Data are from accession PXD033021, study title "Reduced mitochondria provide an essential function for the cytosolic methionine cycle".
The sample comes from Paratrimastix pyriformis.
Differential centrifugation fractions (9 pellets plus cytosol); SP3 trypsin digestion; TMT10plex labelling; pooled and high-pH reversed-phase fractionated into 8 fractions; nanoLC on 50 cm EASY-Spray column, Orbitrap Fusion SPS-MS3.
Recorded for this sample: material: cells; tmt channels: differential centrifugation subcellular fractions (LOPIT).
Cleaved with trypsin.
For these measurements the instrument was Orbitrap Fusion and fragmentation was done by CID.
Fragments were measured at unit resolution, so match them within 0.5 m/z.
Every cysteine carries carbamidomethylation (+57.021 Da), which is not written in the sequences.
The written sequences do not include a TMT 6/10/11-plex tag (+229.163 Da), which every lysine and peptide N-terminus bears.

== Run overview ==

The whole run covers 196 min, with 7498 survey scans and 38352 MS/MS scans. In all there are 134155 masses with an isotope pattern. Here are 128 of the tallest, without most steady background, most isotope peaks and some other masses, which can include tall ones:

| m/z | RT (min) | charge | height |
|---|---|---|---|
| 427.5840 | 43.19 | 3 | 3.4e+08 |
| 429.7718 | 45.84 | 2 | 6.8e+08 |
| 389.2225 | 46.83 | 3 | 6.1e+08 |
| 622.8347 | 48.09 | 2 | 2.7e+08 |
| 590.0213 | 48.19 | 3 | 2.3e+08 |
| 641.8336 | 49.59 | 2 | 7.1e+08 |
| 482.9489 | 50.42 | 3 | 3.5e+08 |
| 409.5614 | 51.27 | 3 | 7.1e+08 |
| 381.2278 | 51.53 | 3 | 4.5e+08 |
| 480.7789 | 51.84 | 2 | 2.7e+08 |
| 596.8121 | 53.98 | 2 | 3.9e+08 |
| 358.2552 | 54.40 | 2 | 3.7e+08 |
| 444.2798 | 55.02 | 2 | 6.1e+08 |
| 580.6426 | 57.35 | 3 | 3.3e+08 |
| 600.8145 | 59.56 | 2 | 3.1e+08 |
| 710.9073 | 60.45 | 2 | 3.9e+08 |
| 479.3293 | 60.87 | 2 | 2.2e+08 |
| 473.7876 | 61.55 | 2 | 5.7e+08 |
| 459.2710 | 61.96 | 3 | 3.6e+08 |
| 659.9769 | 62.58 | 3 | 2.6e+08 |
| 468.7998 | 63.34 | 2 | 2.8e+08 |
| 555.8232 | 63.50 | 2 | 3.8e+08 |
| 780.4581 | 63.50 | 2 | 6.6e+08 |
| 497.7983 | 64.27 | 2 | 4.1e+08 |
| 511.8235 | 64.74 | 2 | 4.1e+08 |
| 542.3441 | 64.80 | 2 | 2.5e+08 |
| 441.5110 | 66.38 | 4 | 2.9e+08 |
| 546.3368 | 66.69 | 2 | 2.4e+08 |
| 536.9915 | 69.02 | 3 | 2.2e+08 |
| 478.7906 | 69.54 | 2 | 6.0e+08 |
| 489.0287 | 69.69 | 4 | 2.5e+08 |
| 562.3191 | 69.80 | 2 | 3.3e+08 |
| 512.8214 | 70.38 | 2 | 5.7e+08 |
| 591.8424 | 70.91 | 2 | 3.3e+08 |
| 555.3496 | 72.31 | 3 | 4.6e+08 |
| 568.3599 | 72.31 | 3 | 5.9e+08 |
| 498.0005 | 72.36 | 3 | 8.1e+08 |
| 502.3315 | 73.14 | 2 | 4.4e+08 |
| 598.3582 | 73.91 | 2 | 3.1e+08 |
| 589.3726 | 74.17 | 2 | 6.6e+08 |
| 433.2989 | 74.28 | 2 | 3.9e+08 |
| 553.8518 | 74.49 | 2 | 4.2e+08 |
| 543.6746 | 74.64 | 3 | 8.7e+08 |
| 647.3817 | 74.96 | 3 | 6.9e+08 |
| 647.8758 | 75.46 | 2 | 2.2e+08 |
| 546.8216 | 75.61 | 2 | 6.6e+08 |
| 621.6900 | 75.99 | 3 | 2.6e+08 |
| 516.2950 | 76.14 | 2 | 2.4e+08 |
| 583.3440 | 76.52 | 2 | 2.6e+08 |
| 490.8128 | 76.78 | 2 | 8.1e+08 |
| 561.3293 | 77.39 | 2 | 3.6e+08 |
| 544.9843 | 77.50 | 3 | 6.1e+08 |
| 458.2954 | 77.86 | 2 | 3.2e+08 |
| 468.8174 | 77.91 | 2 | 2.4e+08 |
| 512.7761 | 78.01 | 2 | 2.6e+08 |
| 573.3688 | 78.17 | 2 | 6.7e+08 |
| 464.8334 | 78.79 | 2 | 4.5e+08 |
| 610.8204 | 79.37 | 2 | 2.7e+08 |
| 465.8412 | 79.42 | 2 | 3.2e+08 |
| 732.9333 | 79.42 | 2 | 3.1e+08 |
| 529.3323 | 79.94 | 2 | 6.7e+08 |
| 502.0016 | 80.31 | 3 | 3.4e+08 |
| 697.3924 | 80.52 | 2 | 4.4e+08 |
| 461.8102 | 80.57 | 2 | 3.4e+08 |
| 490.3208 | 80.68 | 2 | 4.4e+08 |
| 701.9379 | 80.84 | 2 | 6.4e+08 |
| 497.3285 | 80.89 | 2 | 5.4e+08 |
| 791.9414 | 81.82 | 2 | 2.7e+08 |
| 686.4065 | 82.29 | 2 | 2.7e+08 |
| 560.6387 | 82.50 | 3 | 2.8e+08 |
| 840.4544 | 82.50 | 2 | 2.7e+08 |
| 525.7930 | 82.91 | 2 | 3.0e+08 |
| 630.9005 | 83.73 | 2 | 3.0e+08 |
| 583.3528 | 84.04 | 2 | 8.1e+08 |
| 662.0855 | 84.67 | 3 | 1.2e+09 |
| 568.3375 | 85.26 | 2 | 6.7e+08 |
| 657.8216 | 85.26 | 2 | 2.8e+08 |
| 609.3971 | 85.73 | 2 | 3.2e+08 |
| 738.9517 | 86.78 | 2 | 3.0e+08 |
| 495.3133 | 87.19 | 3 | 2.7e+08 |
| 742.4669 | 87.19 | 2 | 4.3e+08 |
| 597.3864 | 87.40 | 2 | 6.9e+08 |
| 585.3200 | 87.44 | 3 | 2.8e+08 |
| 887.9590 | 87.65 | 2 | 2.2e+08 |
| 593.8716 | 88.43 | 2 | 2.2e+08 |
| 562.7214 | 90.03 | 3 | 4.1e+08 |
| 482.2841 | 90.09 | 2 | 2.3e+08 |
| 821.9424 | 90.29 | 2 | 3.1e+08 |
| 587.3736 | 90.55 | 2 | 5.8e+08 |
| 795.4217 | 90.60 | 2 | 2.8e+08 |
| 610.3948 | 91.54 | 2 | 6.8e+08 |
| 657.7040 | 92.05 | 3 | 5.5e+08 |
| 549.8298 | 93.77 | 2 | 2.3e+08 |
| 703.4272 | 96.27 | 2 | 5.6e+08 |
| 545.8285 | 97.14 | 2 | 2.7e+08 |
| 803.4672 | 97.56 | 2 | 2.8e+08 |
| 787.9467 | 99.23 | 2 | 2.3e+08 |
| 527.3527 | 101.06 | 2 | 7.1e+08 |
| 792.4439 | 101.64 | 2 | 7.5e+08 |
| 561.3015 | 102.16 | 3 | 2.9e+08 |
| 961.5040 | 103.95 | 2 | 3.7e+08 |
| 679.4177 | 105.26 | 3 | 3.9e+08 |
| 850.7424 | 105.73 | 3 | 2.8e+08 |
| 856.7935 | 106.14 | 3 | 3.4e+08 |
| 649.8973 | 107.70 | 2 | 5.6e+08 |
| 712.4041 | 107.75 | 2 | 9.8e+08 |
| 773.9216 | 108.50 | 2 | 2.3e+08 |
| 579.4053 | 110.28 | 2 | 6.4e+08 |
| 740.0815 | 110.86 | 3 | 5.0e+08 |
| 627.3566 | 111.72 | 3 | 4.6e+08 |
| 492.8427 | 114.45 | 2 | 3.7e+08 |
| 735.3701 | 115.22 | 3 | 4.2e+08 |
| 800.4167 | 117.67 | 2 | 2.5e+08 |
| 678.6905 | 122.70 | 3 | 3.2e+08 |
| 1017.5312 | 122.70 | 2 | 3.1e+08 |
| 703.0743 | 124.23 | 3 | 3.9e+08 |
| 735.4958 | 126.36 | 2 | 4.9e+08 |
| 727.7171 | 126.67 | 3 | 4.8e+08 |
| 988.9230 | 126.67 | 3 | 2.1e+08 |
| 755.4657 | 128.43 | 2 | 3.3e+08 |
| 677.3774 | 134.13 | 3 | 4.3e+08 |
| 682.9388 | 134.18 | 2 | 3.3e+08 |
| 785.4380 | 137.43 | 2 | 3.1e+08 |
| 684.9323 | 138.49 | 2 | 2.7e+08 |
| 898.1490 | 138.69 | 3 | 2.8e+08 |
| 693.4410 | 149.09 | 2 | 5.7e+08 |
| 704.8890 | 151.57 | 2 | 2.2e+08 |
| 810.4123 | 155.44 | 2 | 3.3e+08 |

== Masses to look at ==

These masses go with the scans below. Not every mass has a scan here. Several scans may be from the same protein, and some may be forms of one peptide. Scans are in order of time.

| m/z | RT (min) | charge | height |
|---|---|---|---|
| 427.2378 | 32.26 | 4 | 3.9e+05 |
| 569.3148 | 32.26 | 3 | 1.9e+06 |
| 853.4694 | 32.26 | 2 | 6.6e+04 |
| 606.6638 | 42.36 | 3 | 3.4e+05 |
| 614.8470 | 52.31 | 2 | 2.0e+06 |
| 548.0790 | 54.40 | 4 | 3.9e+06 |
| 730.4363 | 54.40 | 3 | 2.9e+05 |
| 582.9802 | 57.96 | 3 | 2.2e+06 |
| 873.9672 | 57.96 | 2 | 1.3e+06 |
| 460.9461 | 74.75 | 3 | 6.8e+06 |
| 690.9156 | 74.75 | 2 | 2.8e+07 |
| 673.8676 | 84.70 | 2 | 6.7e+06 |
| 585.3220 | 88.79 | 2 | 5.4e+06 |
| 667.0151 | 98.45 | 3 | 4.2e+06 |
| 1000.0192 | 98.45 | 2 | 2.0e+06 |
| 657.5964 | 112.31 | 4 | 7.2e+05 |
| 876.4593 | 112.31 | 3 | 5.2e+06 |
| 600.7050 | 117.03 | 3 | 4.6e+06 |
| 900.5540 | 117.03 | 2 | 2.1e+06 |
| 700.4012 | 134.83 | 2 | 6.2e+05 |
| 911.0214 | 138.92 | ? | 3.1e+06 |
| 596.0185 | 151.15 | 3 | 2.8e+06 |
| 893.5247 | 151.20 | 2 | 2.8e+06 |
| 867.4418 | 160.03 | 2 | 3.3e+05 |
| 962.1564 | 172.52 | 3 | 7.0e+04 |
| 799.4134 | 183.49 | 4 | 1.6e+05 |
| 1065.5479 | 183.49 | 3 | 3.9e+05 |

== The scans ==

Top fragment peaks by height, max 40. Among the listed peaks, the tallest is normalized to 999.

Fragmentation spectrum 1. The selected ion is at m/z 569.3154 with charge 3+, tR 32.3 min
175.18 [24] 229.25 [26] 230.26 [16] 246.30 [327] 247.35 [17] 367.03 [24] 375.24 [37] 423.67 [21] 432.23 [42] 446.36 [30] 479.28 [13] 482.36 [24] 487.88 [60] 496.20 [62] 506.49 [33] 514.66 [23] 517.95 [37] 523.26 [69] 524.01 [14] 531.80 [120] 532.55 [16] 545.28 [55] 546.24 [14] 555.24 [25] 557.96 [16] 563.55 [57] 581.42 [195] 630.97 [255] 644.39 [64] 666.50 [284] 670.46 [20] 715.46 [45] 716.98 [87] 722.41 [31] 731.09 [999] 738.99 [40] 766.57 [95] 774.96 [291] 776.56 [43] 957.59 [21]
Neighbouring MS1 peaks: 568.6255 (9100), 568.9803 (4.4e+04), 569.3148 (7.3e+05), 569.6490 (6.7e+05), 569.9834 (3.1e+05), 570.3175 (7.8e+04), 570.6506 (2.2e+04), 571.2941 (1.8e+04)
Rank 1: HRPENQAVVAEAR - high, 99%
Protein: Uncharacterized protein (PAPYR_6556, A0ABQ8UJJ6)
Annotated peaks: y1 at 175.18, y2-17 at 229.25, y2 at 246.30, y3 at 375.24, b5^2 at 432.23, y4 at 446.36, b6^2 at 496.20, b7^2 at 531.80, y5 at 545.28, y5 13C at 546.24, precursor-18^3 at 563.55, b8^2 at 581.42, b9^2 at 630.97, y6 at 644.39, b10^2 at 666.50, y12^2 at 670.46, y7 at 715.46, b11^2 at 731.09, b12^2 at 766.57, y9 at 957.59

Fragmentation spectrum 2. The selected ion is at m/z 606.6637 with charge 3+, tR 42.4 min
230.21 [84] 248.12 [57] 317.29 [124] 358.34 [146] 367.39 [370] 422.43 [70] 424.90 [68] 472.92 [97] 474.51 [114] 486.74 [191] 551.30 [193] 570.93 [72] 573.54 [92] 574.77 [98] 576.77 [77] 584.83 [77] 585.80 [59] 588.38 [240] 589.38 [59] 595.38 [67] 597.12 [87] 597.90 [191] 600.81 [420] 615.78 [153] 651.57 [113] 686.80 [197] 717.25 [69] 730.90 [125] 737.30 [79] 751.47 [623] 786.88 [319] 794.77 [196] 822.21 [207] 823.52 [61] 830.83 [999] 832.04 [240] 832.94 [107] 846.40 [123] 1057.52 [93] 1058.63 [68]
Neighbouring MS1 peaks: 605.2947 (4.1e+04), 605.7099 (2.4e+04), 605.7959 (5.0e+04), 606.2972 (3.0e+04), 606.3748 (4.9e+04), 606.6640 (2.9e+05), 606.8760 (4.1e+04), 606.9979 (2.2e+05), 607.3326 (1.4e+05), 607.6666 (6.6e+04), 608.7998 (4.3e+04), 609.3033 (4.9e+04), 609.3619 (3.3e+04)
Rank 1: QKQEEEAAEAAR - high, 99%
Protein: Uncharacterized protein (PAPYR_6556, A0ABQ8UJJ6)
Annotated peaks: y3 at 317.29, b1 at 358.34, b3^2 at 422.43, b4^2 at 486.74, b5^2 at 551.30, y6 at 588.38, y6 13C at 589.38, precursor-18^3 at 600.81, b6^2 at 615.78, b7^2 at 651.57, b8^2 at 686.80, y7 at 717.25, y11^2 at 730.90, b9^2 at 751.47, b10^2 at 786.88, y8 at 846.40

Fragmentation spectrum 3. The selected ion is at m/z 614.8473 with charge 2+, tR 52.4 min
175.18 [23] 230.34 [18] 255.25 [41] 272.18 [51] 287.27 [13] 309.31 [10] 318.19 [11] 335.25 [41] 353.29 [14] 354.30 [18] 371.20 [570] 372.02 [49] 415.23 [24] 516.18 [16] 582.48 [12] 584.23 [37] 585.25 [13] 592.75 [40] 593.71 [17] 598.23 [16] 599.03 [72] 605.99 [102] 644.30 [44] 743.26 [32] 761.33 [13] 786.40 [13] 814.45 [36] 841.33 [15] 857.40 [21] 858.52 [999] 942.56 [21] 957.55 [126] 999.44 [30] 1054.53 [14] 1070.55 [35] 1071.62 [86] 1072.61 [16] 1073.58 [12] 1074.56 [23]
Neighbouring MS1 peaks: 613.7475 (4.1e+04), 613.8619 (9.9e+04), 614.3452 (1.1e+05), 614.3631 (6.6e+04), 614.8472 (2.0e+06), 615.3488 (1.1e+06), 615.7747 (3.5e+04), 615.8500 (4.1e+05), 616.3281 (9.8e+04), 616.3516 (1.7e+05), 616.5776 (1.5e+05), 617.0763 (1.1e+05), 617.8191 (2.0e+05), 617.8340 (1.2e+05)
Rank 1: GQTQVDVPR - high, 99%
Protein: B9 domain-containing protein 2 (PAPYR_13538, A0ABQ8UVC2)
Annotated peaks: y1 at 175.18, y2-17 at 255.25, y2 at 272.18, y3 at 371.20, y3 13C at 372.02, b2 at 415.23, precursor-18^2 at 605.99, b4 at 644.30, b5 at 743.26, y7 at 814.45, b6 at 858.52, y8 at 942.56, b7 at 957.55, b8 at 1054.53

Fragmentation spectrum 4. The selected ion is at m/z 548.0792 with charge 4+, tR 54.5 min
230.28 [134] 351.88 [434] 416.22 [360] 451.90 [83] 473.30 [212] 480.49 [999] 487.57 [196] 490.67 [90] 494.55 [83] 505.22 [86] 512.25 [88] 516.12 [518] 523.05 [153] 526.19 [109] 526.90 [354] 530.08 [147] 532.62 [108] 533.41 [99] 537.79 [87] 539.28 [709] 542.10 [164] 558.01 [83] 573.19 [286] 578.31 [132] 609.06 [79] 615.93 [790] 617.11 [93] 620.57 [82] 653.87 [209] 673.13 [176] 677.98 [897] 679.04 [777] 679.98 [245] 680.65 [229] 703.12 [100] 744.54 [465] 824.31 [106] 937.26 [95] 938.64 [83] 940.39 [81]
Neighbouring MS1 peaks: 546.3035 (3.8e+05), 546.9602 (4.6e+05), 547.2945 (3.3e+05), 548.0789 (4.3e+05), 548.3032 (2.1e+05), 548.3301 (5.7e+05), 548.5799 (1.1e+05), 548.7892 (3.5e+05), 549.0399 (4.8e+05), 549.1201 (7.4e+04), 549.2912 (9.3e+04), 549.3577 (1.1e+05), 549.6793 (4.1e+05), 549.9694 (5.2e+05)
Rank 1: KDEAAAADEKPK - high, 99%
Protein: Myb-like domain-containing protein (PAPYR_9068, A0ABQ8U989)
Annotated peaks: b2^2 at 351.88, b3^2 or y3^2 at 416.22, b4^2 at 451.90, y2 at 473.30, y4^2 at 480.49, b5^2 at 487.57, b6^2 at 523.05, y5^2 at 537.79, b10^3 or y6^2 at 573.19, y7^2 at 609.06, b8^2 at 615.93, b9^2 at 680.65, y10^2 at 744.54

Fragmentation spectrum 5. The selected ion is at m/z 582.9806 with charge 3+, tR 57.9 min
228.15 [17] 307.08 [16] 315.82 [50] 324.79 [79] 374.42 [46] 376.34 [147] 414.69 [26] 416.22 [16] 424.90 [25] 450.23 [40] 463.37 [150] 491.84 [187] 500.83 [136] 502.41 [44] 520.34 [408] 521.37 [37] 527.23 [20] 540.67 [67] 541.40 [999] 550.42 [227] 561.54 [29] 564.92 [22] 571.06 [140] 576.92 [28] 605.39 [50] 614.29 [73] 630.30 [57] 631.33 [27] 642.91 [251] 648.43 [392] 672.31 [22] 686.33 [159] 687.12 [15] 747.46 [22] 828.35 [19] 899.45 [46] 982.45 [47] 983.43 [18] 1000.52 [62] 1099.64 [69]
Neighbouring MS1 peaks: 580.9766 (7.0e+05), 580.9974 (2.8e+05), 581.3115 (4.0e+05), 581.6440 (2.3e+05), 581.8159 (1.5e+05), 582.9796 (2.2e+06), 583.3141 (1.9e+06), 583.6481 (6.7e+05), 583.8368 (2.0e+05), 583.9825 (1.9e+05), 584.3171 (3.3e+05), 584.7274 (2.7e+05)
Rank 1: EEPNEATVQGSK - high, 99%
Protein: Myb-like domain-containing protein (PAPYR_9068, A0ABQ8U989)
Annotated peaks: y4^2 at 324.79, y5^2 at 374.42, y1 at 376.34, y6^2 at 424.90, b6^2 at 450.23, y2 at 463.37, b7-18^2 at 491.84, b7^2 at 500.83, y3-18 at 502.41, y3 at 520.34, y3 13C at 521.37, b8-18^2 at 541.40, b8^2 at 550.42, b9-18^2 at 605.39, b9^2 at 614.29, b10^2 at 642.91, y4 at 648.43, b11^2 at 686.33, y5 at 747.46, b5 at 828.35, b6 at 899.45, b7-18 at 982.45, b7-18 13C at 983.43, b7 at 1000.52, b8 at 1099.64

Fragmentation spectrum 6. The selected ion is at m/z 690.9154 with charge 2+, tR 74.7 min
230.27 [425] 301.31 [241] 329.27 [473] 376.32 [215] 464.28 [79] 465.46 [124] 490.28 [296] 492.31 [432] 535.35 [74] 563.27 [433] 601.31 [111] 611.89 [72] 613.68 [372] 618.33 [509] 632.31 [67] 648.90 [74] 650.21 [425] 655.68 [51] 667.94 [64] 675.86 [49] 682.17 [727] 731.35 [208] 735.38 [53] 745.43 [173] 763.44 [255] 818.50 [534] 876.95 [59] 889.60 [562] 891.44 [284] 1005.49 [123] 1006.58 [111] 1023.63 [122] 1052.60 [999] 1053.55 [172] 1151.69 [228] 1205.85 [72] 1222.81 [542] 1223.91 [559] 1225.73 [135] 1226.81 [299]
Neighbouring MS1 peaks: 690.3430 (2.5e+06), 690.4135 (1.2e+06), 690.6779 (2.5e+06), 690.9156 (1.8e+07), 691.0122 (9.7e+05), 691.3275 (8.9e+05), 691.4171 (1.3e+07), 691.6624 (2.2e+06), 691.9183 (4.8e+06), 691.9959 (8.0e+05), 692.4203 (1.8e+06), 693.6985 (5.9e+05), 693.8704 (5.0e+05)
Rank 1: VYASIQNK - high, 99%
Protein: Transmembrane protein (PAPYR_1423, A0ABQ8UTR9)
Annotated peaks: a1 at 301.31, b1 at 329.27, y1 at 376.32, a2 at 464.28, y2 at 490.28, b2 at 492.31, a3 at 535.35, b3 at 563.27, y3-17 at 601.31, y3 at 618.33, b4-18 at 632.31, b4 at 650.21, precursor-18^2 at 682.17, y4 at 731.35, a5 at 735.38, b5-18 at 745.43, b5 at 763.44, y5 at 818.50, y6 at 889.60, b6 at 891.44, b7 at 1005.49, y7 at 1052.60, y7 13C at 1053.55

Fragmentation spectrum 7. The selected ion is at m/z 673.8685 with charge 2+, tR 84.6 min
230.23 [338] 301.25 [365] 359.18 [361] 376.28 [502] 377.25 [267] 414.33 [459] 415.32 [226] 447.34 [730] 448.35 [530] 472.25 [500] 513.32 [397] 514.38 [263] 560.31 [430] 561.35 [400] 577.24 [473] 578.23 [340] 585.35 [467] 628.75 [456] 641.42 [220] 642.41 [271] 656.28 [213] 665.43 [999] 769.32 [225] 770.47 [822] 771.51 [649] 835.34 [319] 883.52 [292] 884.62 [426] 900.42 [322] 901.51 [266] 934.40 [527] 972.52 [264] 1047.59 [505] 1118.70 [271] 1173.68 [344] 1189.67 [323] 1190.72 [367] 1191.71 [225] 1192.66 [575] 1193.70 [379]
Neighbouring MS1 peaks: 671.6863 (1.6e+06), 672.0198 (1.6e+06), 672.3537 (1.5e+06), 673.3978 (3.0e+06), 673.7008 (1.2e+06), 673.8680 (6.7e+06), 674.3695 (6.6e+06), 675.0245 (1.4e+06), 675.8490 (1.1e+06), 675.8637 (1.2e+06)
Rank 1: ALVQELCER - high, 99%
Protein: Myb-like domain-containing protein (PAPYR_9068, A0ABQ8U989)
Annotated peaks: b1 at 301.25, b2 at 414.33, b3 at 513.32, y4 at 577.24, b4 at 641.42, b5 at 770.47, b6 at 883.52

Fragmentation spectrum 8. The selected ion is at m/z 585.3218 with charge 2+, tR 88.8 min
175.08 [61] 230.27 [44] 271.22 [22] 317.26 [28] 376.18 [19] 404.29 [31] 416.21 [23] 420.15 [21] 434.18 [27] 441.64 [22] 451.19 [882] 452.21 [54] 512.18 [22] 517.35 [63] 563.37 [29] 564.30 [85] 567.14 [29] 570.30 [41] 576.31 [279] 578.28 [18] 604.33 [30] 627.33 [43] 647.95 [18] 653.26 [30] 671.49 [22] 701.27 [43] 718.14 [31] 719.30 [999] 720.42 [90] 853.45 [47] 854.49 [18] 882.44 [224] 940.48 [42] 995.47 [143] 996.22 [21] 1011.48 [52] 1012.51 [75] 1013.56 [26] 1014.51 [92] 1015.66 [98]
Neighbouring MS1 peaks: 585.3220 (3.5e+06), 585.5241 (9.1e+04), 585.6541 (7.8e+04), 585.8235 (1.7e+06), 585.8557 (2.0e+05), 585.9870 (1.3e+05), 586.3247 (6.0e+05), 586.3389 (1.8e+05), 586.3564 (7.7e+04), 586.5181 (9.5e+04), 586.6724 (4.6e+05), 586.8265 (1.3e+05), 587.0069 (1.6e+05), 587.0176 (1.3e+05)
Rank 1: SSLSDYLR - high, 99%
Protein: Myb-like domain-containing protein (PAPYR_9068, A0ABQ8U989)
Annotated peaks: y1 at 175.08, y2-17 at 271.22, b1 at 317.26, a2 at 376.18, b2 at 404.29, y3-17 at 434.18, y3 at 451.19, y3 13C at 452.21, b3 at 517.35, precursor-18^2 at 576.31, b4 at 604.33, y5 at 653.26, b5-18 at 701.27, b5 at 719.30, b5 13C at 720.42, y7 at 853.45, b6 at 882.44, b7 at 995.47

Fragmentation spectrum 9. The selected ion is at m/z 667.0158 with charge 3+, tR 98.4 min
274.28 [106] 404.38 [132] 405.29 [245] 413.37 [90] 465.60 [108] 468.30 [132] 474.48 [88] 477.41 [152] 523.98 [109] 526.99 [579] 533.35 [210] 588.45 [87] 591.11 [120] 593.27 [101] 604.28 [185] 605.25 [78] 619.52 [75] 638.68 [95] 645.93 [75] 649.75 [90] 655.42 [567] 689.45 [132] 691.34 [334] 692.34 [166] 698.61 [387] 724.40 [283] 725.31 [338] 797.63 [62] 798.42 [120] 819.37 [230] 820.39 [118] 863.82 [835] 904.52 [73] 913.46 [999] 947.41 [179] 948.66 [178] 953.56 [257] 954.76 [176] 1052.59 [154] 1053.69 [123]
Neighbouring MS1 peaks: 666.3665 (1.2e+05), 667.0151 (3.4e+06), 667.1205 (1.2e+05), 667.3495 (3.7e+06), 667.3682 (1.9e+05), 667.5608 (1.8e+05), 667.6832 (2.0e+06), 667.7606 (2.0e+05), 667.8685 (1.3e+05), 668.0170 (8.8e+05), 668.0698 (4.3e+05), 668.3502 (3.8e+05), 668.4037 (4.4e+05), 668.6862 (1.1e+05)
Rank 1: SLYMTQVQQSAQMVR - high, 99%
Protein: TM2 domain-containing protein (PAPYR_5577, A0ABQ8UH91)
Annotated peaks: y2 at 274.28, y3 at 405.29, y8^2 at 474.48, b6^2 at 477.41, y9^2 at 523.98, b7^2 at 526.99, y4 at 533.35, b8^2 at 591.11, b3 at 593.27, y5 at 604.28, y5 13C at 605.25, y11^2 at 638.68, b9-18^2 at 645.93, b10-18^2 at 689.45, y6 at 691.34, y6 13C at 692.34, b10^2 at 698.61, b4 at 724.40, y7 at 819.37, y7 13C at 820.39, b13^2 at 863.82, b14^2 at 913.46, y8 at 947.41, b6 at 953.56, b7 at 1052.59, b7 13C at 1053.69

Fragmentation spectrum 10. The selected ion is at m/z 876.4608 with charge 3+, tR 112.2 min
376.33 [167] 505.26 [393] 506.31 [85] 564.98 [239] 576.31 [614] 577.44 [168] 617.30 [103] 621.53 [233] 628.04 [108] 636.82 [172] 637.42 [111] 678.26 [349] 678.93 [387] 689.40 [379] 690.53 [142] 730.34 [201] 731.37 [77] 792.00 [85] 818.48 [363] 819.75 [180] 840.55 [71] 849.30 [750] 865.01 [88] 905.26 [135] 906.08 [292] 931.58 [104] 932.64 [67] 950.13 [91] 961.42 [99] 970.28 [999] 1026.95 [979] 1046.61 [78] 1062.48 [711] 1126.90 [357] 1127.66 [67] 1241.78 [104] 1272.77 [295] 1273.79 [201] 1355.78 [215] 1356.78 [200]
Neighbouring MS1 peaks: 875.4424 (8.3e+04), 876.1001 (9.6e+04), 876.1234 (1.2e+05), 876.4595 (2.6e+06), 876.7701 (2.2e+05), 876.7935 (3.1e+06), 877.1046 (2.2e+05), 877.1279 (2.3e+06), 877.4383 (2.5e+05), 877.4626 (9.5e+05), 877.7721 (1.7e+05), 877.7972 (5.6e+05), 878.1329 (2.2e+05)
Rank 1: SHYIGPDELNPEDIELAEK - high, 99%
Protein: Ferredoxin (PAPYR_7419, A0ABQ8UFJ6)
Annotated peaks: y1 at 376.33, y2 at 505.26, y2 13C at 506.31, b8^2 at 564.98, y3 at 576.31, y3 13C at 577.44, b3 at 617.30, b9^2 at 621.53, y9-18^2 at 628.04, y9^2 at 636.82, b10^2 at 678.26, y4 at 689.40, y4 13C at 690.53, b4 at 730.34, b4 13C at 731.37, y5 at 818.48, b13^2 at 849.30, b14^2 at 905.26, y6 at 931.58, y6 13C at 932.64, b15-17^2 or b15-18^2 at 961.42, b15^2 at 970.28, b16^2 at 1026.95, y7 at 1046.61, b17^2 at 1062.48, b18^2 at 1126.90, y9 at 1272.77, y9 13C at 1273.79, b10 at 1355.78, b10 13C at 1356.78

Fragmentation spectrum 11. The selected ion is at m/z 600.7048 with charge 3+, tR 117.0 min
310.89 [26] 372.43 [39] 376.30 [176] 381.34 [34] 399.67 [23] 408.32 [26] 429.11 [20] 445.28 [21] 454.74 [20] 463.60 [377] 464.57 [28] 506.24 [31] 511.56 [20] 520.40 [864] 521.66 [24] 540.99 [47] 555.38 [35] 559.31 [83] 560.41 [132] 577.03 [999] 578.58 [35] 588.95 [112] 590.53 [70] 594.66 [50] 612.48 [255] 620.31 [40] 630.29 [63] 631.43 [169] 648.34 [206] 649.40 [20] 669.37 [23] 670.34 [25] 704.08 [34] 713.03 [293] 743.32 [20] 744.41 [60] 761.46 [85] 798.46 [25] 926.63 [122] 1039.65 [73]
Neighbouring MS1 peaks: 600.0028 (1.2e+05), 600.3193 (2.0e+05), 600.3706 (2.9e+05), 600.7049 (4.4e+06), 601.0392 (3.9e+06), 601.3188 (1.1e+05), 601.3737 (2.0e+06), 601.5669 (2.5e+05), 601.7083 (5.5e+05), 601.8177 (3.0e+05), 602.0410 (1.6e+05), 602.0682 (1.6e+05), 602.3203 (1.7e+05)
Rank 1: IVIDQQLLANSK - high, 99%
Protein: Myb-like domain-containing protein (PAPYR_9068, A0ABQ8U989)
Annotated peaks: y1 at 376.30, y5^2 at 381.34, y2-18 at 445.28, b6^2 at 463.60, b7^2 at 520.40, b3 at 555.38, y3-18 at 559.31, y3-17 at 560.41, b8^2 at 577.03, b9^2 at 612.48, y4-18 at 630.29, y4-17 at 631.43, y4 at 648.34, y4 13C at 649.40, b10^2 at 669.37, b4 at 670.34, b11-18^2 at 704.08, b11^2 at 713.03, y5-17 at 744.41, y5 at 761.46, b5 at 798.46, b6 at 926.63, b7 at 1039.65

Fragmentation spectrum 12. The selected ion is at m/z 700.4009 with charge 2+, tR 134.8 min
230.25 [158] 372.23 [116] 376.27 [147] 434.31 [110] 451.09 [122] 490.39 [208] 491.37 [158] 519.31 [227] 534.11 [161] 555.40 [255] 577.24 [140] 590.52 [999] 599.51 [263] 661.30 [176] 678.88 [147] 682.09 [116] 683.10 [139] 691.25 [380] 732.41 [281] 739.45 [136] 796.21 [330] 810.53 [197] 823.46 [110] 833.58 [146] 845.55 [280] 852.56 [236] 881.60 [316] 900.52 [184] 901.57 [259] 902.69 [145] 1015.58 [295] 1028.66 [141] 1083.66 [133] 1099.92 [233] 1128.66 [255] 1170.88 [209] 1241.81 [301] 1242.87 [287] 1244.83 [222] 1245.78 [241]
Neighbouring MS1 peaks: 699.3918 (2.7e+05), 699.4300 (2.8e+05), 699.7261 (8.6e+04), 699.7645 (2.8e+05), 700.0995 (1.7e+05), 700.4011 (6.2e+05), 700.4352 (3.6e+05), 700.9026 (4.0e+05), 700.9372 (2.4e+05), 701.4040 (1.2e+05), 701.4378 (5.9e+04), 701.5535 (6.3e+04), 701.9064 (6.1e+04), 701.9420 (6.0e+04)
Rank 1: SFLQFYLPR - fairly high, 90%
Protein: Transmembrane protein (PAPYR_1423, A0ABQ8UTR9)
Annotated peaks: b3 at 577.24, precursor-18^2 at 691.25, y6 at 823.46, b5 at 852.56, b6 at 1015.58, y8 at 1083.66, b7 at 1128.66

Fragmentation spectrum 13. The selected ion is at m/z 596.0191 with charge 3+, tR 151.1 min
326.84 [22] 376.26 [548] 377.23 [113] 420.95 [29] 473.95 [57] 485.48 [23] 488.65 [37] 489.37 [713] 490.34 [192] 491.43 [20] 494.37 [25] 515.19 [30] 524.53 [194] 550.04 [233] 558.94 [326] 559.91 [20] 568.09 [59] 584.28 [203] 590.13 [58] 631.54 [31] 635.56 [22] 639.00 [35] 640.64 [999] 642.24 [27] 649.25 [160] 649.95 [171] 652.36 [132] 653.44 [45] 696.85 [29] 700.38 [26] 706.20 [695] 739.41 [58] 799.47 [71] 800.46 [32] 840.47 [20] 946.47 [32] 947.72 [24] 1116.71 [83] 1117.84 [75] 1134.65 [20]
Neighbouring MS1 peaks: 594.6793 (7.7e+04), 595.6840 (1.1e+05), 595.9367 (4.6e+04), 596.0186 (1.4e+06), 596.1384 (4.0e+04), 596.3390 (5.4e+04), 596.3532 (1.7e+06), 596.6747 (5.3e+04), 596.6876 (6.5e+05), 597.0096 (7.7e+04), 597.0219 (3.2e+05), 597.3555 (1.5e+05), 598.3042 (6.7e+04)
Rank 1: LIDEVFTSYLK - high, 99%
Protein: Myb-like domain-containing protein (PAPYR_9068, A0ABQ8U989)
Annotated peaks: y3^2 at 326.84, y1 at 376.26, y1 13C at 377.23, y5^2 at 420.95, b6^2 at 473.95, y2 at 489.37, y2 13C at 490.34, y6^2 at 494.37, b7^2 at 524.53, b8-18^2 at 558.94, b9-18^2 at 640.64, b9^2 at 649.25, y3 at 652.36, y3 13C at 653.44, b10-18^2 at 696.85, b4 at 700.38, b10^2 at 706.20, y4 at 739.41, b5 at 799.47, b5 13C at 800.46, y5 at 840.47, b6 at 946.47, b8 at 1134.65

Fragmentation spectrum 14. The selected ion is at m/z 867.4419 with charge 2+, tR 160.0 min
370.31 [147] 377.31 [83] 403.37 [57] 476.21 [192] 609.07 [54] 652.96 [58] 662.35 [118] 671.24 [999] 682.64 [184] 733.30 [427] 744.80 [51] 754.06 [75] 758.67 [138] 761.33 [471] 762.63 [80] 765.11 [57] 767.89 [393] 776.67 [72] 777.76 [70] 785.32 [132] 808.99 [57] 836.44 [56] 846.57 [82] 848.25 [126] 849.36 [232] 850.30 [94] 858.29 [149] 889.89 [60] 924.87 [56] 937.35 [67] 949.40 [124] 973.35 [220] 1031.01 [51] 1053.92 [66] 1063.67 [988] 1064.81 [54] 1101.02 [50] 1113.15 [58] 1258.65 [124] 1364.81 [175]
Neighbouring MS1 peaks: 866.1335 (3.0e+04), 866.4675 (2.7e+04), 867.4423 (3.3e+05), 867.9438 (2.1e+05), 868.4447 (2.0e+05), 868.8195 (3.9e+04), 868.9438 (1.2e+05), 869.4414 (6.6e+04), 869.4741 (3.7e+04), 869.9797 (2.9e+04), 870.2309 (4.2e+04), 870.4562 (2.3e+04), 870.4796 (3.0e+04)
Rank 1: FVWVSTNPGFTSY - high, 99%
Protein: Transmembrane protein (PAPYR_1423, A0ABQ8UTR9)
Annotated peaks: y3 at 370.31, b1 at 377.31, b2 at 476.21, b3 at 662.35, y6 at 671.24, a4 at 733.30, b4 at 761.33, y7 at 785.32, b5 at 848.25, precursor-18^2 at 858.29, b6 at 949.40, y9 at 973.35, b7 at 1063.67, b7 13C at 1064.81, y11 at 1258.65, b10 at 1364.81

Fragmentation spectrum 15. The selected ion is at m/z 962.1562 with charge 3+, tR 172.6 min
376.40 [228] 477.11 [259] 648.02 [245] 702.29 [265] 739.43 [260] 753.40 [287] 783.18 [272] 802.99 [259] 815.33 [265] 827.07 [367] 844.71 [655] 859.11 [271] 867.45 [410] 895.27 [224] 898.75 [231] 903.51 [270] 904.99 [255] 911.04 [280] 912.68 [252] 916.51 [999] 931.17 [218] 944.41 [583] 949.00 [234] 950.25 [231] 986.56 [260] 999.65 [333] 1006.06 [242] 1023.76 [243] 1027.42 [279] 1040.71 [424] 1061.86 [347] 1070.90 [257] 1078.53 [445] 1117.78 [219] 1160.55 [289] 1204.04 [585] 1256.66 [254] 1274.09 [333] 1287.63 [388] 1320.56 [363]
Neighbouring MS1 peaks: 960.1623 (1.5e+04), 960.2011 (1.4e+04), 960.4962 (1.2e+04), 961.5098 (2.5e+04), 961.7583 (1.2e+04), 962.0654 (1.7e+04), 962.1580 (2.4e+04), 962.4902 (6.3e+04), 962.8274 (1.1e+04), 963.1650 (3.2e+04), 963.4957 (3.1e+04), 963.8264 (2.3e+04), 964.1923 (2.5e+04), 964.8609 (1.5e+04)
Rank 1: unidentified

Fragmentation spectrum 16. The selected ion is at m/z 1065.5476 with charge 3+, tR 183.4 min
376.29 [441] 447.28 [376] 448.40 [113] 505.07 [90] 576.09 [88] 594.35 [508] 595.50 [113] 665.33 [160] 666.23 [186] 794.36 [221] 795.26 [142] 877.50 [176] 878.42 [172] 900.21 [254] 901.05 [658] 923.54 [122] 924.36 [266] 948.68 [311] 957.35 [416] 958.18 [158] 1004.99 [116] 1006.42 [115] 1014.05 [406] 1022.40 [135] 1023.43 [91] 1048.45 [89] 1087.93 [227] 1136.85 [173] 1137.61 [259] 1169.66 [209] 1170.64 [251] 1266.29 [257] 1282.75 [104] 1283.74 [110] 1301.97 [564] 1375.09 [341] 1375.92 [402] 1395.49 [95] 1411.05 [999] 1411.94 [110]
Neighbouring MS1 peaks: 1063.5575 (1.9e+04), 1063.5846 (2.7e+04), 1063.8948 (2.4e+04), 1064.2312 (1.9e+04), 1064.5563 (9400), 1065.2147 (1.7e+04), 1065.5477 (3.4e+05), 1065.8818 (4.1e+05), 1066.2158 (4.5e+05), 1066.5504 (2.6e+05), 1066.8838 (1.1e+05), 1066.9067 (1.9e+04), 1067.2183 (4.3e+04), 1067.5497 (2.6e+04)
Rank 1: TVTCSVGNSYCNNLLIFVEEAFAK - high, 99%
Protein: Transmembrane protein (PAPYR_1423, A0ABQ8UTR9)
Annotated peaks: y1 at 376.29, y2 at 447.28, y2 13C at 448.40, y3 at 594.35, y3 13C at 595.50, y4 at 665.33, y5 at 794.36, y5 13C at 795.26, b6 at 877.50, b14^2 at 900.21, y6 at 923.54, b15^2 at 957.35, b16-18^2 or b16-17^2 at 1004.99, y7 at 1022.40, y7 13C at 1023.43, b8 at 1048.45, b18^2 at 1136.85, y8 at 1169.66, y9 at 1282.75, b22^2 at 1375.09

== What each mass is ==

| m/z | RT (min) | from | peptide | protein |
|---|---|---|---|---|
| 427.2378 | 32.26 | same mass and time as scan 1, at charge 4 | HRPENQAVVAEAR | Uncharacterized protein (A0ABQ8UJJ6) |
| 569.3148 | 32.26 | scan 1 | HRPENQAVVAEAR | Uncharacterized protein (A0ABQ8UJJ6) |
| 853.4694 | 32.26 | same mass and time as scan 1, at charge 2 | HRPENQAVVAEAR | Uncharacterized protein (A0ABQ8UJJ6) |
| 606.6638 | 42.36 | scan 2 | QKQEEEAAEAAR | Uncharacterized protein (A0ABQ8UJJ6) |
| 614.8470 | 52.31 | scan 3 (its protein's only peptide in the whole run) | GQTQVDVPR | B9 domain-containing protein 2 (A0ABQ8UVC2) (rests on one peptide) |
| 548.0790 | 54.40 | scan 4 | KDEAAAADEKPK | Myb-like domain-containing protein (A0ABQ8U989) |
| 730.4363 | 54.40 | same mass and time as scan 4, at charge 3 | KDEAAAADEKPK | Myb-like domain-containing protein (A0ABQ8U989) |
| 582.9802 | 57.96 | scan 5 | EEPNEATVQGSK | Myb-like domain-containing protein (A0ABQ8U989) |
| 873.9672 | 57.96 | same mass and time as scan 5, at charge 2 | EEPNEATVQGSK | Myb-like domain-containing protein (A0ABQ8U989) |
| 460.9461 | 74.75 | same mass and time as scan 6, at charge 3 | VYASIQNK | Transmembrane protein (A0ABQ8UTR9) |
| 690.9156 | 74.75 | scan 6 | VYASIQNK | Transmembrane protein (A0ABQ8UTR9) |
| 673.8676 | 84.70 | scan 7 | ALVQELCER | Myb-like domain-containing protein (A0ABQ8U989) |
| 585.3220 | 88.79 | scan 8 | SSLSDYLR | Myb-like domain-containing protein (A0ABQ8U989) |
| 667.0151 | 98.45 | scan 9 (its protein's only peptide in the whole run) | SLYMTQVQQSAQMVR | TM2 domain-containing protein (A0ABQ8UH91) (rests on one peptide) |
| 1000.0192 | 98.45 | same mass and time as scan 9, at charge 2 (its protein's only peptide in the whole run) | SLYMTQVQQSAQMVR | TM2 domain-containing protein (A0ABQ8UH91) (rests on one peptide) |
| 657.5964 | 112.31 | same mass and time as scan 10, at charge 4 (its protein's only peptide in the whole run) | SHYIGPDELNPEDIELAEK | Ferredoxin (A0ABQ8UFJ6) (rests on one peptide) |
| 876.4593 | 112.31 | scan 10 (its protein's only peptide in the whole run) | SHYIGPDELNPEDIELAEK | Ferredoxin (A0ABQ8UFJ6) (rests on one peptide) |
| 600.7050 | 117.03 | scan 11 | IVIDQQLLANSK | Myb-like domain-containing protein (A0ABQ8U989) |
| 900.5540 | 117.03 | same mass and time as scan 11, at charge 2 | IVIDQQLLANSK | Myb-like domain-containing protein (A0ABQ8U989) |
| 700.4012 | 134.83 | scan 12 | SFLQFYLPR | Transmembrane protein (A0ABQ8UTR9) |
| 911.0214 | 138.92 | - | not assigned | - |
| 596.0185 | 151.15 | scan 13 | LIDEVFTSYLK | Myb-like domain-containing protein (A0ABQ8U989) |
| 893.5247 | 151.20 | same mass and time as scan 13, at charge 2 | LIDEVFTSYLK | Myb-like domain-containing protein (A0ABQ8U989) |
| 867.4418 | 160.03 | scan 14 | FVWVSTNPGFTSY | Transmembrane protein (A0ABQ8UTR9) |
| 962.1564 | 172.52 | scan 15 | not assigned | - |
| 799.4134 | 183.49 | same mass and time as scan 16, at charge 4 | TVTCSVGNSYCNNLLIFVEEAFAK | Transmembrane protein (A0ABQ8UTR9) |
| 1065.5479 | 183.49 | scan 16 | TVTCSVGNSYCNNLLIFVEEAFAK | Transmembrane protein (A0ABQ8UTR9) |

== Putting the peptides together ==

- Scans 1 and 2: 2 peptides of Uncharacterized protein (PAPYR_6556, A0ABQ8UJJ6). These scans cover residues 901-913 and 1252-1263 of its 1809 residues.
- Scans 4, 5, 7, 8, 11 and 13: 6 peptides of Myb-like domain-containing protein (PAPYR_9068, A0ABQ8U989). These scans cover residues 21-32, 46-56, 77-85, 92-99, 660-671 and 681-692 of its 704 residues.
- Scans 6, 12, 14 and 16: 4 peptides of Transmembrane protein (PAPYR_1423, A0ABQ8UTR9). These scans cover residues 96-103, 145-168, 194-206 and 301-309 of its 537 residues.